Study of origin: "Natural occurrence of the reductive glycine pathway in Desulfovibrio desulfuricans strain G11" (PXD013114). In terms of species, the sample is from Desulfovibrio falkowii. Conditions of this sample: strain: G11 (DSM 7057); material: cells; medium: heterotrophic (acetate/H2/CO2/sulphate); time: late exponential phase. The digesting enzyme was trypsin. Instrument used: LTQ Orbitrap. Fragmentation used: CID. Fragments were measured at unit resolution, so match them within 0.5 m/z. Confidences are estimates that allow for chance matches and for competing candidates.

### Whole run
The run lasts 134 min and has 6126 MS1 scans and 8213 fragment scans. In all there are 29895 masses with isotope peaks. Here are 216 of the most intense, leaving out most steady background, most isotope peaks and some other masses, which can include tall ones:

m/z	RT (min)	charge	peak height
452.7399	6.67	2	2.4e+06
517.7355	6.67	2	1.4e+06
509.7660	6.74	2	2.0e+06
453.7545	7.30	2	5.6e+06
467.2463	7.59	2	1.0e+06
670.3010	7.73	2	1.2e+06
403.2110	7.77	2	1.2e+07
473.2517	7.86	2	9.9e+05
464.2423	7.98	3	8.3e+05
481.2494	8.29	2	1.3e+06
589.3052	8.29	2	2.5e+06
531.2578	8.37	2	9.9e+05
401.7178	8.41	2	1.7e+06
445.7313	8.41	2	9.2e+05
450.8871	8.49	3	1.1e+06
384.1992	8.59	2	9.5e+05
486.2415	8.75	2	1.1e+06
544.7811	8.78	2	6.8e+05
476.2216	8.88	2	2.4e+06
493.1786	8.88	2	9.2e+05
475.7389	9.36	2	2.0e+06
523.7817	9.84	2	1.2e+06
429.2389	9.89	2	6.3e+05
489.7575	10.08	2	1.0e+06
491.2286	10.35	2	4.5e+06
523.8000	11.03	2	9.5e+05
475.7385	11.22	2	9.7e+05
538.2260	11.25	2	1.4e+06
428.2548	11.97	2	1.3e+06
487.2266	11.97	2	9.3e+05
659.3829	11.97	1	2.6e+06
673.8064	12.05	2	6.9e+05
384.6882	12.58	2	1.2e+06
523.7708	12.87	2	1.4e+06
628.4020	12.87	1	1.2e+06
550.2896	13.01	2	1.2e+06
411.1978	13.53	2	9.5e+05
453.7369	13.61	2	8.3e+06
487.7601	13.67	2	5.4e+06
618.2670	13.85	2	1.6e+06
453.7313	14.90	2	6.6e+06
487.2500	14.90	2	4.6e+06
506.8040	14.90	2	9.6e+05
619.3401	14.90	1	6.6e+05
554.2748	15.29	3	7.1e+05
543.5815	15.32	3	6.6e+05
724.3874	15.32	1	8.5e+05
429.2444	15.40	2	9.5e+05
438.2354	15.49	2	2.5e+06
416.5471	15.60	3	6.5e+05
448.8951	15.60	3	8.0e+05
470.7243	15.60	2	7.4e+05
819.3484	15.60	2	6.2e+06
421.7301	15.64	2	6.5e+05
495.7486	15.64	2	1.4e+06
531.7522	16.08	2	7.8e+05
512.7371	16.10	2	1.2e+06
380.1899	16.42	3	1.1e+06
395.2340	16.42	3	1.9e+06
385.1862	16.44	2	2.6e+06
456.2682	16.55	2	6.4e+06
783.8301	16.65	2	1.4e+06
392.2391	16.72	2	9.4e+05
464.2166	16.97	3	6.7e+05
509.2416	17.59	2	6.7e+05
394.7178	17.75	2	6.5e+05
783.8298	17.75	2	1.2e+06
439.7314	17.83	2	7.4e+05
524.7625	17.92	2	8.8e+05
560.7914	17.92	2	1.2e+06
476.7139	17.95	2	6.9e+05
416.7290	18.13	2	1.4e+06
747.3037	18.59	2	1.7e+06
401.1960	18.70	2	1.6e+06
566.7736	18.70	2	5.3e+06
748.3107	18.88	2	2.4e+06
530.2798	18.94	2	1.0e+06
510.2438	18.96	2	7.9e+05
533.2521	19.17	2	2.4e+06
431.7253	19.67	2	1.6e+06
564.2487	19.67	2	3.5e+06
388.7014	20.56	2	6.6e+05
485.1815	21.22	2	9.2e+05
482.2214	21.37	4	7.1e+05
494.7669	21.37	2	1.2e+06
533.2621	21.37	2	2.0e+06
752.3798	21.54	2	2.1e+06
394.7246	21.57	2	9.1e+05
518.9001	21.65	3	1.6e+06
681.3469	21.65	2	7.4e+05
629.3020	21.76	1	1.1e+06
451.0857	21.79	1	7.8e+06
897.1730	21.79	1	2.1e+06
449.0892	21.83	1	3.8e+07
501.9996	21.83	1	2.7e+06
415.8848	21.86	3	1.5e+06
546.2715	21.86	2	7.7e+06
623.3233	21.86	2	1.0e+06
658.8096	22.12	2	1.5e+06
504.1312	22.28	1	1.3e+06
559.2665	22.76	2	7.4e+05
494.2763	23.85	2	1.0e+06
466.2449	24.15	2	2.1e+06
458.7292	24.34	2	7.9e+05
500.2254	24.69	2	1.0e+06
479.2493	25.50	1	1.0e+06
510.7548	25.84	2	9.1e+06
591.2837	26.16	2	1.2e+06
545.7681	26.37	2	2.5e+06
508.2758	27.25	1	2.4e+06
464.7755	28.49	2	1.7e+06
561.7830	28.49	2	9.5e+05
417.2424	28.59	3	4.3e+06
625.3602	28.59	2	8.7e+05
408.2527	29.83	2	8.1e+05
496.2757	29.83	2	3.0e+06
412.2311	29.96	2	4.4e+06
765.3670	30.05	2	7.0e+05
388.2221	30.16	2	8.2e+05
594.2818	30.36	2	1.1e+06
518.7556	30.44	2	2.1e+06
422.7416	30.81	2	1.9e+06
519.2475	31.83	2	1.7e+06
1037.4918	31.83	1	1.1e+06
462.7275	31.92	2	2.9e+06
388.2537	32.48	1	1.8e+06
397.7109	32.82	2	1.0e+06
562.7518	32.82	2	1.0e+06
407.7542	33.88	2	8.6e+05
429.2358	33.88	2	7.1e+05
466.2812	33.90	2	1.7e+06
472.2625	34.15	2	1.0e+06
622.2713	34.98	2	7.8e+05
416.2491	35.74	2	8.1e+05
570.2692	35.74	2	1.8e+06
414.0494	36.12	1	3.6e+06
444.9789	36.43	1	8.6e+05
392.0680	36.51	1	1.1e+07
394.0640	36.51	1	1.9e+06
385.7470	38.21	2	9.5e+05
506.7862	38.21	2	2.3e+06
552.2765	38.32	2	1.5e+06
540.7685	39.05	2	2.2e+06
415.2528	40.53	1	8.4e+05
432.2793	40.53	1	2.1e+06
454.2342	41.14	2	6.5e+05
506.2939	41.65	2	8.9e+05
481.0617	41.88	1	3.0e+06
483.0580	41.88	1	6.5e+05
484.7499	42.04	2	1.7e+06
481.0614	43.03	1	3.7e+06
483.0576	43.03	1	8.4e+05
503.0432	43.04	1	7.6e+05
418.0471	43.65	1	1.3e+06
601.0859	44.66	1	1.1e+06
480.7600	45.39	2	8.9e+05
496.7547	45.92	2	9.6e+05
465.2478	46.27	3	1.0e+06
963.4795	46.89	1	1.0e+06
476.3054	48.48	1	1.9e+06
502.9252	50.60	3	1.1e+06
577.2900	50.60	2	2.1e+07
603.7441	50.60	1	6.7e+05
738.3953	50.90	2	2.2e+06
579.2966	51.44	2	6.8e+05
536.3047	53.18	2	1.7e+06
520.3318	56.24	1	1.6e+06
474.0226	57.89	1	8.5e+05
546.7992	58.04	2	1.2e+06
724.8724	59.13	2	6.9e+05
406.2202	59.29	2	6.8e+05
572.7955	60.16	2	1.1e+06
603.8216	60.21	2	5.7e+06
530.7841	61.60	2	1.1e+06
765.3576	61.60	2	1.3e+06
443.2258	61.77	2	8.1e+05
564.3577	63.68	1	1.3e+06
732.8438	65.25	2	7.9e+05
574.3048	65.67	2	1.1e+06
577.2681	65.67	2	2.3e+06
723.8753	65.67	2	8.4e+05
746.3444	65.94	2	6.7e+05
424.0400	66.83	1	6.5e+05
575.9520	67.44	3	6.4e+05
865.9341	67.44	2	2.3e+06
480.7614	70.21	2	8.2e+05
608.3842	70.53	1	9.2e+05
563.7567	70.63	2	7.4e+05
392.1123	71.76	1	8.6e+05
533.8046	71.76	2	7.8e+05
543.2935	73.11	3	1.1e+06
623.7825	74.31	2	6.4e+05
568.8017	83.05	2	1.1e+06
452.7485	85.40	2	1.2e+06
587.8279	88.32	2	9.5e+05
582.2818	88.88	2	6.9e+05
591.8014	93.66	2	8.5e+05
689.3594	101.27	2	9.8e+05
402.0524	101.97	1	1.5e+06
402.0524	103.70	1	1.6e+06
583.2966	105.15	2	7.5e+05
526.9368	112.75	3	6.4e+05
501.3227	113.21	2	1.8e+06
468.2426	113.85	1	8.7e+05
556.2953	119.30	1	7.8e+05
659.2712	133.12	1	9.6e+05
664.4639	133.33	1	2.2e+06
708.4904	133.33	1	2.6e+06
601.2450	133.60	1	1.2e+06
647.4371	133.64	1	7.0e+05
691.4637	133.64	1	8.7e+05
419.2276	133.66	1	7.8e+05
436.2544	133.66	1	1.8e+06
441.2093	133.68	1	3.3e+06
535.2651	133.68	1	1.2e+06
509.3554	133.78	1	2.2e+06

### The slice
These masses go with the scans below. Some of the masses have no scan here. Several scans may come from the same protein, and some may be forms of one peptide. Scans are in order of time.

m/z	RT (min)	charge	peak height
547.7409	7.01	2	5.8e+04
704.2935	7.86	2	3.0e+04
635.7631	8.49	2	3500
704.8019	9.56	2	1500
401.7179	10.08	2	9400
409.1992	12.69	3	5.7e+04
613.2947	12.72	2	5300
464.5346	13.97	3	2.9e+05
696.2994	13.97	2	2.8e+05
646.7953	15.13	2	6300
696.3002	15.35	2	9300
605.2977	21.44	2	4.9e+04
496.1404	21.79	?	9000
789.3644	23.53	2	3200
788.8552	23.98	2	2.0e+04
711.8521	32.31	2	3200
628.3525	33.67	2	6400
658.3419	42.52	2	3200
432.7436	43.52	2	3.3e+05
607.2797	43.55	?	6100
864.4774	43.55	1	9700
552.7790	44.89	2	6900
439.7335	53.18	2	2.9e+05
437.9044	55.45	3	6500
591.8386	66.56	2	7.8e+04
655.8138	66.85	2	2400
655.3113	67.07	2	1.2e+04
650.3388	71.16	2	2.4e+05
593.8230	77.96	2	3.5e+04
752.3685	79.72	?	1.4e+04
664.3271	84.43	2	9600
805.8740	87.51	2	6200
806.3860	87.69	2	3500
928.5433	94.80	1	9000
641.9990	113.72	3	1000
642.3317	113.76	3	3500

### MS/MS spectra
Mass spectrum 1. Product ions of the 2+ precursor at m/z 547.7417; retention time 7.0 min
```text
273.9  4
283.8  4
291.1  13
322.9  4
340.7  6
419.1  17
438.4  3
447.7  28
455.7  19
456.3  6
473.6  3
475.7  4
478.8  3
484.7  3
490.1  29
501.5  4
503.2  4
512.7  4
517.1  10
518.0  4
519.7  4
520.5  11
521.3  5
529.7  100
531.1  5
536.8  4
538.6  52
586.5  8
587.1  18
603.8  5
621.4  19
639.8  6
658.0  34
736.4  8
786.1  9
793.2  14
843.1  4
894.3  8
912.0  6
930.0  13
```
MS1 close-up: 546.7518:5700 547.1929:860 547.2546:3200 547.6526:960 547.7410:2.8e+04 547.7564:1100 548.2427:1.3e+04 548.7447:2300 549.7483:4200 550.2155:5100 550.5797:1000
Suggested sequence: EATGDMAQGSK
Match confidence: 99%
Source protein: 4-hydroxy-tetrahydrodipicolinate synthase (dapA_1, A0ABQ0E509)
Assignments:
precursor-18^2+ 538.6
y5 490.1
y9^2+ 447.7
y6 621.4
b6-18 587.1
y4 419.1
y8 793.2
y3 291.1
b8-18 786.1
y7 736.4
y9 894.3

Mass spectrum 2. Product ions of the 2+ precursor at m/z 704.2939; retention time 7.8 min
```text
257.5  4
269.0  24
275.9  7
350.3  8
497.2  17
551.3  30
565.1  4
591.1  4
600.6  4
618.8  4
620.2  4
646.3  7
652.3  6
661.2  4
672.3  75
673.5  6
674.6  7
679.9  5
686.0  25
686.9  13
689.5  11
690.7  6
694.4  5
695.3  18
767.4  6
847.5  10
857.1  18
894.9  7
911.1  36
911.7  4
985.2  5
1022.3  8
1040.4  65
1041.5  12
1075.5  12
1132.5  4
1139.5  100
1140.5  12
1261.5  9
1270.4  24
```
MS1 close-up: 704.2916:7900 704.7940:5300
Suggested sequence: HMVEGSTDGAM(ox)EK
Match confidence: 99%
Source protein: Desulfoferrodoxin (Defa_01790, A0ABQ0E4V9)
Assignments:
y11 1139.5
y10 1040.4
y9 911.1
y5 551.3
b2 269.0
y12 1270.4
precursor-18^2+ 695.3
b8 857.1
b4 497.2
y10 isotope 1041.5
y11 isotope 1140.5
b12 1261.5
b3-18 350.3
y10-18 1022.3
y2 275.9
y7 767.4
b10 985.2
b11 1132.5

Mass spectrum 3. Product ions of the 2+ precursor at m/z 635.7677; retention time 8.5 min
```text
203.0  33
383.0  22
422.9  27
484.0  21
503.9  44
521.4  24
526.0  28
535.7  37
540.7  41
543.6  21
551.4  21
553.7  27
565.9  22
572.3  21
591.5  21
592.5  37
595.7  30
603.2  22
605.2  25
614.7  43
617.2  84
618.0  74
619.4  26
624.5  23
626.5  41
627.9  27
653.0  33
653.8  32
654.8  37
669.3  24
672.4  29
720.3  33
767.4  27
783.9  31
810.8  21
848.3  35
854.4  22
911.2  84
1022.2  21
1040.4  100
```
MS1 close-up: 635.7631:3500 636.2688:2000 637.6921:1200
Against scan 2, the neutral mass is about 137.05 Da lighter. Recurring here: that scan's y5, y7, y9 and y10. Moved by the same mass: that scan's b8 to 720.3 (b7 here), b10 to 848.3 (b9 here).
Suggested sequence: MVEGSTDGAM(ox)EK
Match confidence: 99%
Source protein: Desulfoferrodoxin (Defa_01790, A0ABQ0E4V9)
Assignments:
y10 1040.4
y9 911.2
precursor-18^2+ 626.5
b9 848.3
b7 720.3
a2 203.0
y7 767.4
y3 422.9
b6 605.2
y8 854.4
y5 551.4

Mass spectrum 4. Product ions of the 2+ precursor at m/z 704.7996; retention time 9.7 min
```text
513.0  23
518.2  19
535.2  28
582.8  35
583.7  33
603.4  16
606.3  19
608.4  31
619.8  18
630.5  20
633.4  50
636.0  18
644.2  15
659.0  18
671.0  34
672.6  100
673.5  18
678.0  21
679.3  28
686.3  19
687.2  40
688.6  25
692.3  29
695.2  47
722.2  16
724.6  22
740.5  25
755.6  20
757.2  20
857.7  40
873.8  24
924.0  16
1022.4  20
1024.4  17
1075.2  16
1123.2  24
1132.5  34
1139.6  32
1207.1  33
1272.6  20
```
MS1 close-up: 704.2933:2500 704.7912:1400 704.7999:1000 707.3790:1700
Suggested sequence: HM(ox)VEGSTDGAMEK picked at isotope +1
Match confidence: 98%
Source protein: Desulfoferrodoxin (Defa_01790, A0ABQ0E4V9)
Assignments:
precursor-18^2+ 695.2
b11 1132.5
y5 535.2
y11 1123.2
b4 or y10^2+ 513.0
y5-17 518.2
y12^2+ 636.0
y10 1024.4

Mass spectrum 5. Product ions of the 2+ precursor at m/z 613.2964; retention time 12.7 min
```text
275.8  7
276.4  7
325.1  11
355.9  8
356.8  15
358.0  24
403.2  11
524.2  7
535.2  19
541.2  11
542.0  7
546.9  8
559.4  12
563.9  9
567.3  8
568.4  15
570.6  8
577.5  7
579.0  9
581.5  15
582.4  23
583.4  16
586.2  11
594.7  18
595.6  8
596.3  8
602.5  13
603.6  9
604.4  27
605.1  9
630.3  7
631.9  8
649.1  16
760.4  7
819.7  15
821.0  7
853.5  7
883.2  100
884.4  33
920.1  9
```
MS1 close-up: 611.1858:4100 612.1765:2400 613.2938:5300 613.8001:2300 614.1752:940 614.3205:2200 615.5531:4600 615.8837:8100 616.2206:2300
Suggested sequence: VGSVPHPM(ox)EEK
Match confidence: 98%
Source protein: Desulfoferrodoxin (Defa_01790, A0ABQ0E4V9)
Assignments:
y7 883.2
y7 isotope 884.4
precursor-18^2+ 604.4
y4-17 or y9^2+ 535.2
y5 649.1
b6-18 559.4
b4-18 or y5^2+ 325.1
y10^2+ 563.9
precursor-17^2+ 605.1
b6 577.5
y2 276.4

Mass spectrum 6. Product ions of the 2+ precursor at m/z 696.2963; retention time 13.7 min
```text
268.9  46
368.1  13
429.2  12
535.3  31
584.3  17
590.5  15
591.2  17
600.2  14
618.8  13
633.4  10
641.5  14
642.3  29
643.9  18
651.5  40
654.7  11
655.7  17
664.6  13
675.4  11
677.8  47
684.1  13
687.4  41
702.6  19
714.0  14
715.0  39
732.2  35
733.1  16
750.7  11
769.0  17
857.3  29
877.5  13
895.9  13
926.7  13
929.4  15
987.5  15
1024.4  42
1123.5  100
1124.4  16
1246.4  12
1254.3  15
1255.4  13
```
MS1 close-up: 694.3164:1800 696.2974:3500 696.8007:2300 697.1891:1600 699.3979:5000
Against scan 2, this peptide measures about 16.00 Da lighter. Shared peaks include scan 2's b2 and b8. Moved by the same mass: scan 2's y5 to 535.3, y10 to 1024.4, y11 to 1123.5, y12 to 1254.3.
Suggested sequence: HMVEGSTDGAMEK
Match confidence: 90%
Source protein: Desulfoferrodoxin (Defa_01790, A0ABQ0E4V9)
Assignments:
y11 1123.5
b2 268.9
y10 1024.4
precursor-18^2+ 687.4
y5 535.3
b8 857.3
y11 isotope 1124.4
y12 1254.3
b3 368.1
y12 isotope 1255.4
b8^2+ 429.2

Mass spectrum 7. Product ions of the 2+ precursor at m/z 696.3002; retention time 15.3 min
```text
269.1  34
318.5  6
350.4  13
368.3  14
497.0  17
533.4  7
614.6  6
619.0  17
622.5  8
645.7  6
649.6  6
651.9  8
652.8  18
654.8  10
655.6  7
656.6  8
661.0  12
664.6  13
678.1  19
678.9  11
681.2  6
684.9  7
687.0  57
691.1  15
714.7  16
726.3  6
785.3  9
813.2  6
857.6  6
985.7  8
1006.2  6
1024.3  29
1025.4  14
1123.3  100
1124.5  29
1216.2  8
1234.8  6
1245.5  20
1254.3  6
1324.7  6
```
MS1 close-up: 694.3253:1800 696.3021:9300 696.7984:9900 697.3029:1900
Same precursor as scan 6, but 2 min later. The peaks in common include that scan's b2, b3, y10 and y11.
Suggested sequence: HMVEGSTDGAMEK
Match confidence: 99%
Source protein: Desulfoferrodoxin (Defa_01790, A0ABQ0E4V9)
Assignments:
y11 1123.3
precursor-18^2+ 687.0
b2 269.1
y10 1024.3
b12 1245.5
b4 497.0
y12-18^2+ 619.0
y10 isotope 1025.4
b3 368.3
b3-18 350.4

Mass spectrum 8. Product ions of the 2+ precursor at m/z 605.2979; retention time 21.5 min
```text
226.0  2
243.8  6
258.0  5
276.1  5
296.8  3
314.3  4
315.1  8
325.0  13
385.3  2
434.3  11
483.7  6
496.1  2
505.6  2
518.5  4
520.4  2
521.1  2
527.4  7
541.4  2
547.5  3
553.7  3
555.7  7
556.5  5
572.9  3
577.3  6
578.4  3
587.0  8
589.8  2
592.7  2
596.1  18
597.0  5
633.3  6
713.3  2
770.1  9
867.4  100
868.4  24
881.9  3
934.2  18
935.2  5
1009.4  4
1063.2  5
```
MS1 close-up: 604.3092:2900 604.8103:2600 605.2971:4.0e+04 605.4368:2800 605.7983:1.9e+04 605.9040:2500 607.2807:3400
Against scan 5, this peptide measures about 16.00 Da lighter. The peaks in common include that scan's b6 and y2. Shifted by that mass, divided by the ion's charge: scan 5's y5 to 633.3, y7 to 867.4, y10^2+ to 555.7.
Suggested sequence: VGSVPHPMEEK
Match confidence: 99%
Source protein: Desulfoferrodoxin (Defa_01790, A0ABQ0E4V9)
Assignments:
y7 867.4
y7 isotope 868.4
precursor-18^2+ 596.1
b9 934.2
b4-18 325.0
y7^2+ 434.3
y6 770.1
a4 315.1
y10^2+ 555.7
b3 243.8
y5 633.3
b6 577.3
y8^2+ 483.7
y2-18 258.0
b9 isotope 935.2
b10 1063.2
y2 276.1
b3-18 226.0

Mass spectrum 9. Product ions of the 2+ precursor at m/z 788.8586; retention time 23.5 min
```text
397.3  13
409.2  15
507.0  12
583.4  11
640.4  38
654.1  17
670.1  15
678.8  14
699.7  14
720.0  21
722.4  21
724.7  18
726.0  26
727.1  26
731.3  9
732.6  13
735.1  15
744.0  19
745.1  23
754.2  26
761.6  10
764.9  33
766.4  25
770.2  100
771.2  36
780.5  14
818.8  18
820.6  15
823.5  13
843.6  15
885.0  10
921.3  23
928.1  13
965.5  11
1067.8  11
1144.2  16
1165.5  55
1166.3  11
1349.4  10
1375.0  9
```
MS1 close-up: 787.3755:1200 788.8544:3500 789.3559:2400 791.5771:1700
Suggested sequence: LPSNPC(pam)ATTNAC(pam)DK
Match confidence: 90%
Assignments:
y10 1165.5
y11^2+ 640.4
b7 754.2
y6 722.4
y13^2+ 732.6
y7 823.5
y4 507.0
y10^2+ 583.4
y10 isotope 1166.3

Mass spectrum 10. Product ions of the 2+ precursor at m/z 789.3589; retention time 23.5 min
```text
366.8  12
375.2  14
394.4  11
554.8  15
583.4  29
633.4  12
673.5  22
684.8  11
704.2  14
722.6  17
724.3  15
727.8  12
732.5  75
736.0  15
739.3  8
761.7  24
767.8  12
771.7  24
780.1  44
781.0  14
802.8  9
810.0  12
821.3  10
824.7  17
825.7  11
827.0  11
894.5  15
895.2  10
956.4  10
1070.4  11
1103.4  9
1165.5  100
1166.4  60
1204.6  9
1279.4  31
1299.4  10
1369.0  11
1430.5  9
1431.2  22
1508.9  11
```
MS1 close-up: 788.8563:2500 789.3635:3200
Suggested sequence: LPSNPC(pam)ATTNAC(pam)DK picked at isotope +1
Match confidence: 99%
Assignments:
y10 1165.5
y13^2+ 732.5
y10 isotope 1166.4
precursor-18^2+ 780.1
y11 1279.4
y10^2+ 583.4
y6 722.6
y8 894.5
b10 1070.4
b4-18 394.4
b9 956.4
b13 1430.5

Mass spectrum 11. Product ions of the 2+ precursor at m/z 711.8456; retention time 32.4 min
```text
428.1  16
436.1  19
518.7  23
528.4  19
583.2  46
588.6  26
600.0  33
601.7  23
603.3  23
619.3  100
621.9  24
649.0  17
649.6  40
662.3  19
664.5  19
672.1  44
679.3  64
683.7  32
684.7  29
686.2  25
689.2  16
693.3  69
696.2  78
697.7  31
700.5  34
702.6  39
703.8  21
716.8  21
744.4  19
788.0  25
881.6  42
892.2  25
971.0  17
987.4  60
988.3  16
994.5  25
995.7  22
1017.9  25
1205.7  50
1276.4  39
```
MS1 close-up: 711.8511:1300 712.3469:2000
Suggested sequence: GEAGNLSDKDFAAK
Match confidence: 99%
Source protein: Lipoprotein (Defa_27720, A0ABQ0EC77)
Assignments:
y12^2+ 619.3
y6 679.3
b10 987.4
b12 1205.7
y11^2+ 583.2
y8 881.6
precursor-18^2+ 702.6
b13 1276.4
y13^2+ 683.7
y9 994.5
b12^2+ 603.3
y4 436.1
y6-17 662.3
b8 744.4
b10 isotope 988.3

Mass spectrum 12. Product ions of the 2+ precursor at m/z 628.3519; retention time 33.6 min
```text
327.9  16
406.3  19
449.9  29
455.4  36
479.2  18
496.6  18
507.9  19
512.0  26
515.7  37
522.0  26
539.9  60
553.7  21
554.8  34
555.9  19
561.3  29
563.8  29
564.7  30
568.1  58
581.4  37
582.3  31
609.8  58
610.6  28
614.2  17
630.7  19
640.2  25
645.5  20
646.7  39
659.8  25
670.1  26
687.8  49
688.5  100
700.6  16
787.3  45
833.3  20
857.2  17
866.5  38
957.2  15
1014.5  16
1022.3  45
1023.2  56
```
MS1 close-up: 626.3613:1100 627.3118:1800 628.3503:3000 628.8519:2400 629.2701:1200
Suggested sequence: GAIGGLVPGKGDSK
Match confidence: 99%
Source protein: Sec translocon accessory complex subunit YajC (yajC, A0ABQ0E4W6)
Assignments:
y7 688.5
b7 568.1
b12 1022.3
y8 787.3
b10-17 833.3
y11^2+ 507.9
y4 406.3
y10^2+ 479.2
y11 1014.5
a5 327.9
y10 957.2

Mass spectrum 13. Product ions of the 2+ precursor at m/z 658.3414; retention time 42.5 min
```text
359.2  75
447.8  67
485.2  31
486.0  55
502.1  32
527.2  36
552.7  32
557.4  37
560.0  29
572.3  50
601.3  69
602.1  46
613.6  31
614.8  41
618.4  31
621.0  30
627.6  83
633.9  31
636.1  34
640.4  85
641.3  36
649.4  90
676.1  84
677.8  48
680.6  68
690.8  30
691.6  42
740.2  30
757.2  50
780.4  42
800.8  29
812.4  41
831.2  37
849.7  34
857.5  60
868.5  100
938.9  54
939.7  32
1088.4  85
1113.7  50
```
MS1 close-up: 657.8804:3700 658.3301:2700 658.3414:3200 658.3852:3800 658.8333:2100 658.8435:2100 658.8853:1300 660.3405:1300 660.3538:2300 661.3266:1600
Suggested sequence: NADM(ox)PVLTVRPS
Match confidence: 90%
Source protein: Universal stress protein (Defa_17720, A0ABQ0E902)
Assignments:
y8 868.5
precursor-18^2+ 649.4
y3 359.2
y11^2+ 601.3
b7 757.2
b5-18 527.2

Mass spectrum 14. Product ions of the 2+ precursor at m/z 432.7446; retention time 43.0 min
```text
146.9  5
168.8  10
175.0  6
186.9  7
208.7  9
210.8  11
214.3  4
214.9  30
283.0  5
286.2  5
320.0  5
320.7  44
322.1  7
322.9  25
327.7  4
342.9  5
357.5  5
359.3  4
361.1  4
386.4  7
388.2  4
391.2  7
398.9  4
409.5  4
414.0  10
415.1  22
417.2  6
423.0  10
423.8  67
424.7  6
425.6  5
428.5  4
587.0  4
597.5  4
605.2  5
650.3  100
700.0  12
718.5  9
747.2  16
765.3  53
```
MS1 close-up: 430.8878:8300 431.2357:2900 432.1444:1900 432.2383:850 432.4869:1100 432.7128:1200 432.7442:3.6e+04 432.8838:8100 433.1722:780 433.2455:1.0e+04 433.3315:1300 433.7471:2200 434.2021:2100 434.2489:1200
Suggested sequence: VDGGYLIK
Match confidence: 95%
Source protein: Desulfoferrodoxin (Defa_01790, A0ABQ0E4V9)
Assignments:
y6 650.3
precursor-18^2+ 423.8
y7 765.3
b2 214.9
y7-18 747.2
b7 718.5
a2 186.9
y1 146.9
b6 605.2

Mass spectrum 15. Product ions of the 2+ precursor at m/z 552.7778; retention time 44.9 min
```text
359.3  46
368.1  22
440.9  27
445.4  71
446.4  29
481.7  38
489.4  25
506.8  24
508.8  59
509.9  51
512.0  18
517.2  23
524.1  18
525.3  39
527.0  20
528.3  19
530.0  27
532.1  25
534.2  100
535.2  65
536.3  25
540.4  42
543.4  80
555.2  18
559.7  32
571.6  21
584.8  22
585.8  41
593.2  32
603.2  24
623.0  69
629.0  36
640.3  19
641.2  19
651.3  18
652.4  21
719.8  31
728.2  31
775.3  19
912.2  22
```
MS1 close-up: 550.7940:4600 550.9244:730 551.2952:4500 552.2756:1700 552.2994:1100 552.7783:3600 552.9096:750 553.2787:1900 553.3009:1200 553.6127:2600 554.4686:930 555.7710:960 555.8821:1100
Suggested sequence: EAEESLSALR
Match confidence: 90%
Source protein: HypC/HybG/HupF family hydrogenase formation chaperone (Defa_23430, A0ABQ0EB90)
Assignments:
y3 359.3
y5 559.7
y7 775.3

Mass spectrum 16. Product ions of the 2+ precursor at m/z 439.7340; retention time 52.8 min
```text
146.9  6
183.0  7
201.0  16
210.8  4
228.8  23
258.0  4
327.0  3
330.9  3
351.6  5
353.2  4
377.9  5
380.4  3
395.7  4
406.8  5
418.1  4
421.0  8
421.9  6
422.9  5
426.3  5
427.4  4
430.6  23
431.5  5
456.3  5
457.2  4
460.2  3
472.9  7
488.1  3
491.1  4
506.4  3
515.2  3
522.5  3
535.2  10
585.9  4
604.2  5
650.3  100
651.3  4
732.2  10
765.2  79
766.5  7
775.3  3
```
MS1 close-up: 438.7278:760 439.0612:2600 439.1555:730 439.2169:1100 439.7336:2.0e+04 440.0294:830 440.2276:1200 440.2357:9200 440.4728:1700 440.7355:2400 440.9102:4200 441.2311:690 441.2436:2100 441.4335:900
Suggested sequence: IDDFLQK
Match confidence: 98%
Source protein: Lipoprotein (Defa_27720, A0ABQ0EC77)
Assignments:
y5 650.3
y6 765.2
precursor-18^2+ 430.6
b2 228.8
a2 201.0
y4 535.2
b6 732.2
y1 146.9
b5 604.2
y2-17 258.0
y5 isotope 651.3
b4 491.1

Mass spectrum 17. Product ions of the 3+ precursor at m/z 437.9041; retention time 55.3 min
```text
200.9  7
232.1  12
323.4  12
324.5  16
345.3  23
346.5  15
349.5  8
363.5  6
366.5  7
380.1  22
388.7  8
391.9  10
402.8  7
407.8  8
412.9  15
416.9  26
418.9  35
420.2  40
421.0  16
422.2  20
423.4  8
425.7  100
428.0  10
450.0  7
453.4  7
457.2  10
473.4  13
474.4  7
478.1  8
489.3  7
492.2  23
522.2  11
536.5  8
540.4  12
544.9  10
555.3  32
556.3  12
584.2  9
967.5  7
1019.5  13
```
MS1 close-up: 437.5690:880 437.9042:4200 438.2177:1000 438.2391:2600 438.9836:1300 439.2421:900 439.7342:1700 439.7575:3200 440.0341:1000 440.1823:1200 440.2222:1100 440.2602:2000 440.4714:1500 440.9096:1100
Suggested sequence: GDHVLTSSGLIGR
Match confidence: 90%
Source protein: Sec translocon accessory complex subunit YajC (yajC, A0ABQ0E4W6)
Assignments:
y12^3+ or b9-18^2+ 418.9
y3 or y7^2+ 345.3
y2 232.1
b5 522.2
b9^2+ 428.0
b10 967.5

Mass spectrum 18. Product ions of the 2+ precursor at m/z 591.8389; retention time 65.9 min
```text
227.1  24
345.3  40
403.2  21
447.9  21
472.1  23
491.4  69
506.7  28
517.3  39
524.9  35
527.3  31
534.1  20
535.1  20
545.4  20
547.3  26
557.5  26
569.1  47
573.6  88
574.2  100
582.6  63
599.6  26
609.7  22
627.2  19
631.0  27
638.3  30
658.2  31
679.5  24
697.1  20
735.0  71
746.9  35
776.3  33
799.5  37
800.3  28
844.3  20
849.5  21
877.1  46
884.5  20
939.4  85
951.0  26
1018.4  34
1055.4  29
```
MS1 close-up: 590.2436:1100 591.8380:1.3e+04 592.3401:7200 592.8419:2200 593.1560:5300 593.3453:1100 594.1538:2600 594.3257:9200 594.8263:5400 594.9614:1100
Suggested sequence: SNPILLEATPK
Match confidence: 99%
Source protein: NADPH-dependent glutamate synthase (gltA, A0ABQ0E4Q5)
Assignments:
b9 939.4
y9^2+ 491.4
precursor-18^2+ 582.6
y3 345.3
b10-18 1018.4
y6 658.2
b6 638.3
y2-17 227.1
y8 884.5
y5 545.4

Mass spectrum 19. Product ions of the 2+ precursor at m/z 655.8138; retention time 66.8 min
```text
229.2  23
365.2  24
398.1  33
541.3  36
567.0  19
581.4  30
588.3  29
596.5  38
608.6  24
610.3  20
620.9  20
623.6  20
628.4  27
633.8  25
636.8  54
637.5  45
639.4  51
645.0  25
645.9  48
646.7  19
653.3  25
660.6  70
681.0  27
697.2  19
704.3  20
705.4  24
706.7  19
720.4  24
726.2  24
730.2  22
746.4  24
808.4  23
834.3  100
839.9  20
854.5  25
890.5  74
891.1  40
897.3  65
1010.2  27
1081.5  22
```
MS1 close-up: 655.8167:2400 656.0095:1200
Suggested sequence: EVALGNMDAAYR picked at isotope +1
Match confidence: 80%
Other possibilities: anything else, probability 20%
Source protein: NADPH-dependent glutamate synthase (gltA, A0ABQ0E4Q5), if the peptide is right
Assignments:
y8 897.3
precursor-18^2+ 645.9
y10^2+ 541.3
y9 1010.2
y6 726.2
b2 229.2
y10 1081.5
b7-18 697.2

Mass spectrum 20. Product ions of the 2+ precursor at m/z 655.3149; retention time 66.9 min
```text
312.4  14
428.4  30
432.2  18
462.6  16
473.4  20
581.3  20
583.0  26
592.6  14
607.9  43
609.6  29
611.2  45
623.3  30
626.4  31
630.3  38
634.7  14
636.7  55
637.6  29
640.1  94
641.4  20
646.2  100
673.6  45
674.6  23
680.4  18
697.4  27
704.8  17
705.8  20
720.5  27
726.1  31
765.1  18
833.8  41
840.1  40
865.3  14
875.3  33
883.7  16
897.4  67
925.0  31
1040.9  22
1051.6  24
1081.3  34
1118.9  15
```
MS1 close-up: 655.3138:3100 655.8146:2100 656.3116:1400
Suggested sequence: EVALGNMDAAYR
Match confidence: 65%
Other possibilities: anything else, probability 35%
Source protein: NADPH-dependent glutamate synthase (gltA, A0ABQ0E4Q5), if the peptide is right
Assignments:
precursor-18^2+ 646.2
y8 897.4
y7 840.1
y10 1081.3
y6 726.1

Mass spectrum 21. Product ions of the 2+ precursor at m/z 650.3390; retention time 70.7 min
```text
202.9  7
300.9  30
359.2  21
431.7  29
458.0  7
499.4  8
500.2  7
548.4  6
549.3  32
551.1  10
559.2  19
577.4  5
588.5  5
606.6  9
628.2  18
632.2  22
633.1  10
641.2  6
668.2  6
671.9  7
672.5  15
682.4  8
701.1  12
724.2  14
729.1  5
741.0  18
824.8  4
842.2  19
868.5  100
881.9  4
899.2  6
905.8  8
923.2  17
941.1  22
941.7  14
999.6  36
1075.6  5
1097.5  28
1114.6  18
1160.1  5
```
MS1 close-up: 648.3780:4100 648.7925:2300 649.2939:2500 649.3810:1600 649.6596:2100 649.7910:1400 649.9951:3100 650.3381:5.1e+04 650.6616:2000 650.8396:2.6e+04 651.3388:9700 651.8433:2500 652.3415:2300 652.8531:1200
Compared with scan 13, the neutral mass is about 16.00 Da lighter. Shared peaks include scan 13's y3 and y8. Shifted by that mass: that scan's b7 to 741.0.
Suggested sequence: NADMPVLTVRPS
Match confidence: 99%
Source protein: Universal stress protein (Defa_17720, A0ABQ0E902)
Assignments:
y8 868.5
y9 999.6
b10^2+ 549.3
b3 300.9
b10 1097.5
y3 359.2
y5 559.2
b8 842.2
b6 628.2
b7 741.0
y10 1114.6
y6 672.5
b7-17 724.2
y4 458.0
y2 202.9
precursor-18^2+ 641.2

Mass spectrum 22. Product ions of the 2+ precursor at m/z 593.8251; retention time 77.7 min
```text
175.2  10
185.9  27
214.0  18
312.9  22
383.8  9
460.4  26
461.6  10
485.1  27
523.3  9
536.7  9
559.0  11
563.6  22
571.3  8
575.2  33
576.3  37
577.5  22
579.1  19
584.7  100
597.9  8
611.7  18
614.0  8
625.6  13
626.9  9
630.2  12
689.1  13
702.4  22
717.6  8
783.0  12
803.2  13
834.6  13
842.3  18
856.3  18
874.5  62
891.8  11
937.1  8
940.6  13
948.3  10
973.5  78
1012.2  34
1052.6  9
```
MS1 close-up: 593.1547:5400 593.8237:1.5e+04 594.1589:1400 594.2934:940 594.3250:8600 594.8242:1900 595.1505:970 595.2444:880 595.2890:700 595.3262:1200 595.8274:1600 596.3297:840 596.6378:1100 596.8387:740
Suggested sequence: NVVATEIDGLR
Match confidence: 99%
Source protein: NADPH-dependent glutamate synthase (gltA, A0ABQ0E4Q5)
Assignments:
precursor-18^2+ 584.7
y9 973.5
y8 874.5
b10 1012.2
a2 185.9
b5 485.1
y6 702.4
b3 312.9
y8-18 856.3
b2 214.0
b8 842.3
y7 803.2
y1 175.2
y10^2+ 536.7
b6 614.0

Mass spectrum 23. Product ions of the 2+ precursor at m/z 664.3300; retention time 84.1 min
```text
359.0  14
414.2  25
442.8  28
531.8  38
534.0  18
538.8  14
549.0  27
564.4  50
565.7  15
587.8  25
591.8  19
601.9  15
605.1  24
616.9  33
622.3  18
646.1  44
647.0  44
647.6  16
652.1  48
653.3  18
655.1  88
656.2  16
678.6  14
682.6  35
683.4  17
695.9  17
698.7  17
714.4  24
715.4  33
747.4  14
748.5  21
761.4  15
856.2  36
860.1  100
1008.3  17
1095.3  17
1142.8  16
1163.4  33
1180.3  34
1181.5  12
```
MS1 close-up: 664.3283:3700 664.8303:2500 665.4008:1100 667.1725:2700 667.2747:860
Suggested sequence: ANFDEVALGYTK
Match confidence: 90%
Source protein: NADPH-dependent glutamate synthase (gltA, A0ABQ0E4Q5)
Assignments:
precursor-18^2+ 655.1
y6 652.1
y6 isotope 653.3
b7 747.4

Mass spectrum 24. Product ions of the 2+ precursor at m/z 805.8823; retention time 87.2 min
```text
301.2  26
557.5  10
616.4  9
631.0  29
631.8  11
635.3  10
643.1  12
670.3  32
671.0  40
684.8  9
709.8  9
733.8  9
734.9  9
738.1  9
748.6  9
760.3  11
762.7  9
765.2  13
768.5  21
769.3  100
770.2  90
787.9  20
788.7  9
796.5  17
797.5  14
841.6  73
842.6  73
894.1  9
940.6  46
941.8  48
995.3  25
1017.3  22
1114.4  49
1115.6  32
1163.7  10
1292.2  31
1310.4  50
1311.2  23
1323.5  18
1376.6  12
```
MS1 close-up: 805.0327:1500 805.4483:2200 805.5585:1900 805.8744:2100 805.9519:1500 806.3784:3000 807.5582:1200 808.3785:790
Suggested sequence: AYDFPGQDTPAFPGK
Match confidence: 90%
Source protein: NADPH-dependent glutamate synthase (gltA, A0ABQ0E4Q5)
Assignments:
b12 1310.4
y11 1114.4
y3 301.2
b9 995.3
b12 isotope 1311.2
y10 1017.3
y13 1376.6
y11^2+ 557.5
b8 894.1
y6 616.4

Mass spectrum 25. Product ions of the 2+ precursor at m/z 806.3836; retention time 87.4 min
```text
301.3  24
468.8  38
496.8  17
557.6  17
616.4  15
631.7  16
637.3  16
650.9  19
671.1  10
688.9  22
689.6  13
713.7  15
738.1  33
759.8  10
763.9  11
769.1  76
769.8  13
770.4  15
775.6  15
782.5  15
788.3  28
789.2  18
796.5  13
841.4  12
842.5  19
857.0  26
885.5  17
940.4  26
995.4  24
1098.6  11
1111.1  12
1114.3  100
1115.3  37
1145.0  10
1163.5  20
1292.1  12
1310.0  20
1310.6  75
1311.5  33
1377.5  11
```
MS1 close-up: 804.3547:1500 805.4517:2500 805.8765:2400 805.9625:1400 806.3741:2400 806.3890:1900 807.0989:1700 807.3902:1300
Suggested sequence: AYDFPGQDTPAFPGK picked at isotope +1
Match confidence: 99%
Source protein: NADPH-dependent glutamate synthase (gltA, A0ABQ0E4Q5)
Assignments:
y11 1114.3
b12 1310.6
y11 isotope 1115.3
b12 isotope 1311.5
y3 301.3
b9 995.4
y13^2+ 688.9
b11 1163.5
y6 616.4
y14^2+ 770.4

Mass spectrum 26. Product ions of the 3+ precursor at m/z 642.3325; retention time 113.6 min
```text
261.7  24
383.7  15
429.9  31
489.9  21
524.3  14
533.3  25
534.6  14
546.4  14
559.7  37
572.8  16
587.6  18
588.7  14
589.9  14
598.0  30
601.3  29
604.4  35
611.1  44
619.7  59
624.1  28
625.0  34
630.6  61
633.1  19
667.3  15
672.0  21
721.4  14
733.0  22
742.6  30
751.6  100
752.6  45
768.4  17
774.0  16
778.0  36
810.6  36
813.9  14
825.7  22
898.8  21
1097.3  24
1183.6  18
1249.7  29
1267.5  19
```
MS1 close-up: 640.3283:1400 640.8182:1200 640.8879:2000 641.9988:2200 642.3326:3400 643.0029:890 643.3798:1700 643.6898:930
Suggested sequence: FLKPGDAPEAFFAIDASK picked at isotope +1
Match confidence: 90%
Source protein: Desulfoferrodoxin (Defa_01790, A0ABQ0E4V9)
Assignments:
y7 751.6
y7 isotope 752.6
b15^2+ 810.6
y6 604.4
y12-18^2+ 625.0
y12-17 1249.7
y5 533.3
b11^2+ 587.6
y15^2+ 768.4

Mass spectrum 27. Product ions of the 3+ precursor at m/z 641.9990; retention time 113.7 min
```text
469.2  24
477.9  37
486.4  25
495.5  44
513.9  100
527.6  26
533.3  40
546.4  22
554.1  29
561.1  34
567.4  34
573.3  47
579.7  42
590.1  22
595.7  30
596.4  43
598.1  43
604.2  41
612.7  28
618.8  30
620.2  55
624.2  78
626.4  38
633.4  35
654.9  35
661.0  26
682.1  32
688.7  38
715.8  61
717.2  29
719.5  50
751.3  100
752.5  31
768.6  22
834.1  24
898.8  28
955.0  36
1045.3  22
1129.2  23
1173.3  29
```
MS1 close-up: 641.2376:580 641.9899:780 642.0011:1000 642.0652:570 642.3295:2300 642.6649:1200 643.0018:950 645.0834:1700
Suggested sequence: FLKPGDAPEAFFAIDASK
Match confidence: 99%
Source protein: Desulfoferrodoxin (Defa_01790, A0ABQ0E4V9)
Assignments:
y7 751.3
b10^2+ 513.9
y11^2+ 598.1
y6 604.2
y5 533.3
b11 1173.3
b12^2+ 661.0
b4 486.4
b4-17 or b9-18^2+ 469.2
y15^2+ 768.6

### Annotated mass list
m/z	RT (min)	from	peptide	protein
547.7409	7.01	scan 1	EATGDMAQGSK	4-hydroxy-tetrahydrodipicolinate synthase (A0ABQ0E509)
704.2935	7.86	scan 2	HMVEGSTDGAM(ox)EK	Desulfoferrodoxin (A0ABQ0E4V9)
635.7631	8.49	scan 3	MVEGSTDGAM(ox)EK	Desulfoferrodoxin (A0ABQ0E4V9)
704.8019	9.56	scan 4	HM(ox)VEGSTDGAMEK picked at isotope +1	Desulfoferrodoxin (A0ABQ0E4V9)
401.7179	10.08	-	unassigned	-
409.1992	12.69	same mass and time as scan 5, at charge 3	VGSVPHPM(ox)EEK	Desulfoferrodoxin (A0ABQ0E4V9)
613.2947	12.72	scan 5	VGSVPHPM(ox)EEK	Desulfoferrodoxin (A0ABQ0E4V9)
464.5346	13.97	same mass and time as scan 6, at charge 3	HMVEGSTDGAMEK	Desulfoferrodoxin (A0ABQ0E4V9)
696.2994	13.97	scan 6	HMVEGSTDGAMEK	Desulfoferrodoxin (A0ABQ0E4V9)
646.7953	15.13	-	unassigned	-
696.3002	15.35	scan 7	HMVEGSTDGAMEK	Desulfoferrodoxin (A0ABQ0E4V9)
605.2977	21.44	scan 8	VGSVPHPMEEK	Desulfoferrodoxin (A0ABQ0E4V9)
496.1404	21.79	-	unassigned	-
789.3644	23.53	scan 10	LPSNPC(pam)ATTNAC(pam)DK picked at isotope +1	-
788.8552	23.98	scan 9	LPSNPC(pam)ATTNAC(pam)DK	-
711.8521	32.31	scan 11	GEAGNLSDKDFAAK	Lipoprotein (A0ABQ0EC77)
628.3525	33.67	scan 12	GAIGGLVPGKGDSK	yajC
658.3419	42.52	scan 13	NADM(ox)PVLTVRPS	Universal stress protein (A0ABQ0E902)
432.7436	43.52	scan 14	VDGGYLIK	Desulfoferrodoxin (A0ABQ0E4V9)
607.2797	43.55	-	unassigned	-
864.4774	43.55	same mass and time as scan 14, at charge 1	VDGGYLIK	Desulfoferrodoxin (A0ABQ0E4V9)
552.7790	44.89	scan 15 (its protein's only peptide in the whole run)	EAEESLSALR	HypC/HybG/HupF family hydrogenase formation chaperone (A0ABQ0EB90) (rests on one peptide)
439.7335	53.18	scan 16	IDDFLQK	Lipoprotein (A0ABQ0EC77)
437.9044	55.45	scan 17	GDHVLTSSGLIGR	yajC
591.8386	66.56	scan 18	SNPILLEATPK	gltA
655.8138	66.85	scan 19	EVALGNMDAAYR picked at isotope +1 (uncertain)	gltA, if the peptide is right
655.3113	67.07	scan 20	EVALGNMDAAYR (uncertain)	gltA, if the peptide is right
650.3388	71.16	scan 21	NADMPVLTVRPS	Universal stress protein (A0ABQ0E902)
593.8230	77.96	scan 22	NVVATEIDGLR	gltA
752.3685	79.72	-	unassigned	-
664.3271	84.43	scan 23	ANFDEVALGYTK	gltA
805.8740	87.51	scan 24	AYDFPGQDTPAFPGK	gltA
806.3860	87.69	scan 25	AYDFPGQDTPAFPGK picked at isotope +1	gltA
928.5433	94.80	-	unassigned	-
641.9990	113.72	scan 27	FLKPGDAPEAFFAIDASK	Desulfoferrodoxin (A0ABQ0E4V9)
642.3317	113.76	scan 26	FLKPGDAPEAFFAIDASK picked at isotope +1	Desulfoferrodoxin (A0ABQ0E4V9)

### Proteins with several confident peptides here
- Scans 2, 3, 4, 5, 6, 7, 8, 14, 26 and 27: 5 peptides of Desulfoferrodoxin (Defa_01790, A0ABQ0E4V9). These scans cover residues 36-48, 56-74 and 92-109 of its 126 residues.
- Scans 11 and 16: 2 peptides of Lipoprotein (Defa_27720, A0ABQ0EC77). These scans cover residues 67-80 and 150-156 of its 161 residues.
- Scans 12 and 17: 2 peptides of Sec translocon accessory complex subunit YajC (yajC, A0ABQ0E4W6). These scans cover residues 63-75 and 98-111 of its 111 residues.
- Scans 18, 22, 23, 24 and 25: 4 peptides of NADPH-dependent glutamate synthase (gltA, A0ABQ0E4Q5). These scans cover residues 27-38, 203-213, 278-292 and 407-417 of its 473 residues. Scans 19 and 20 may belong here too.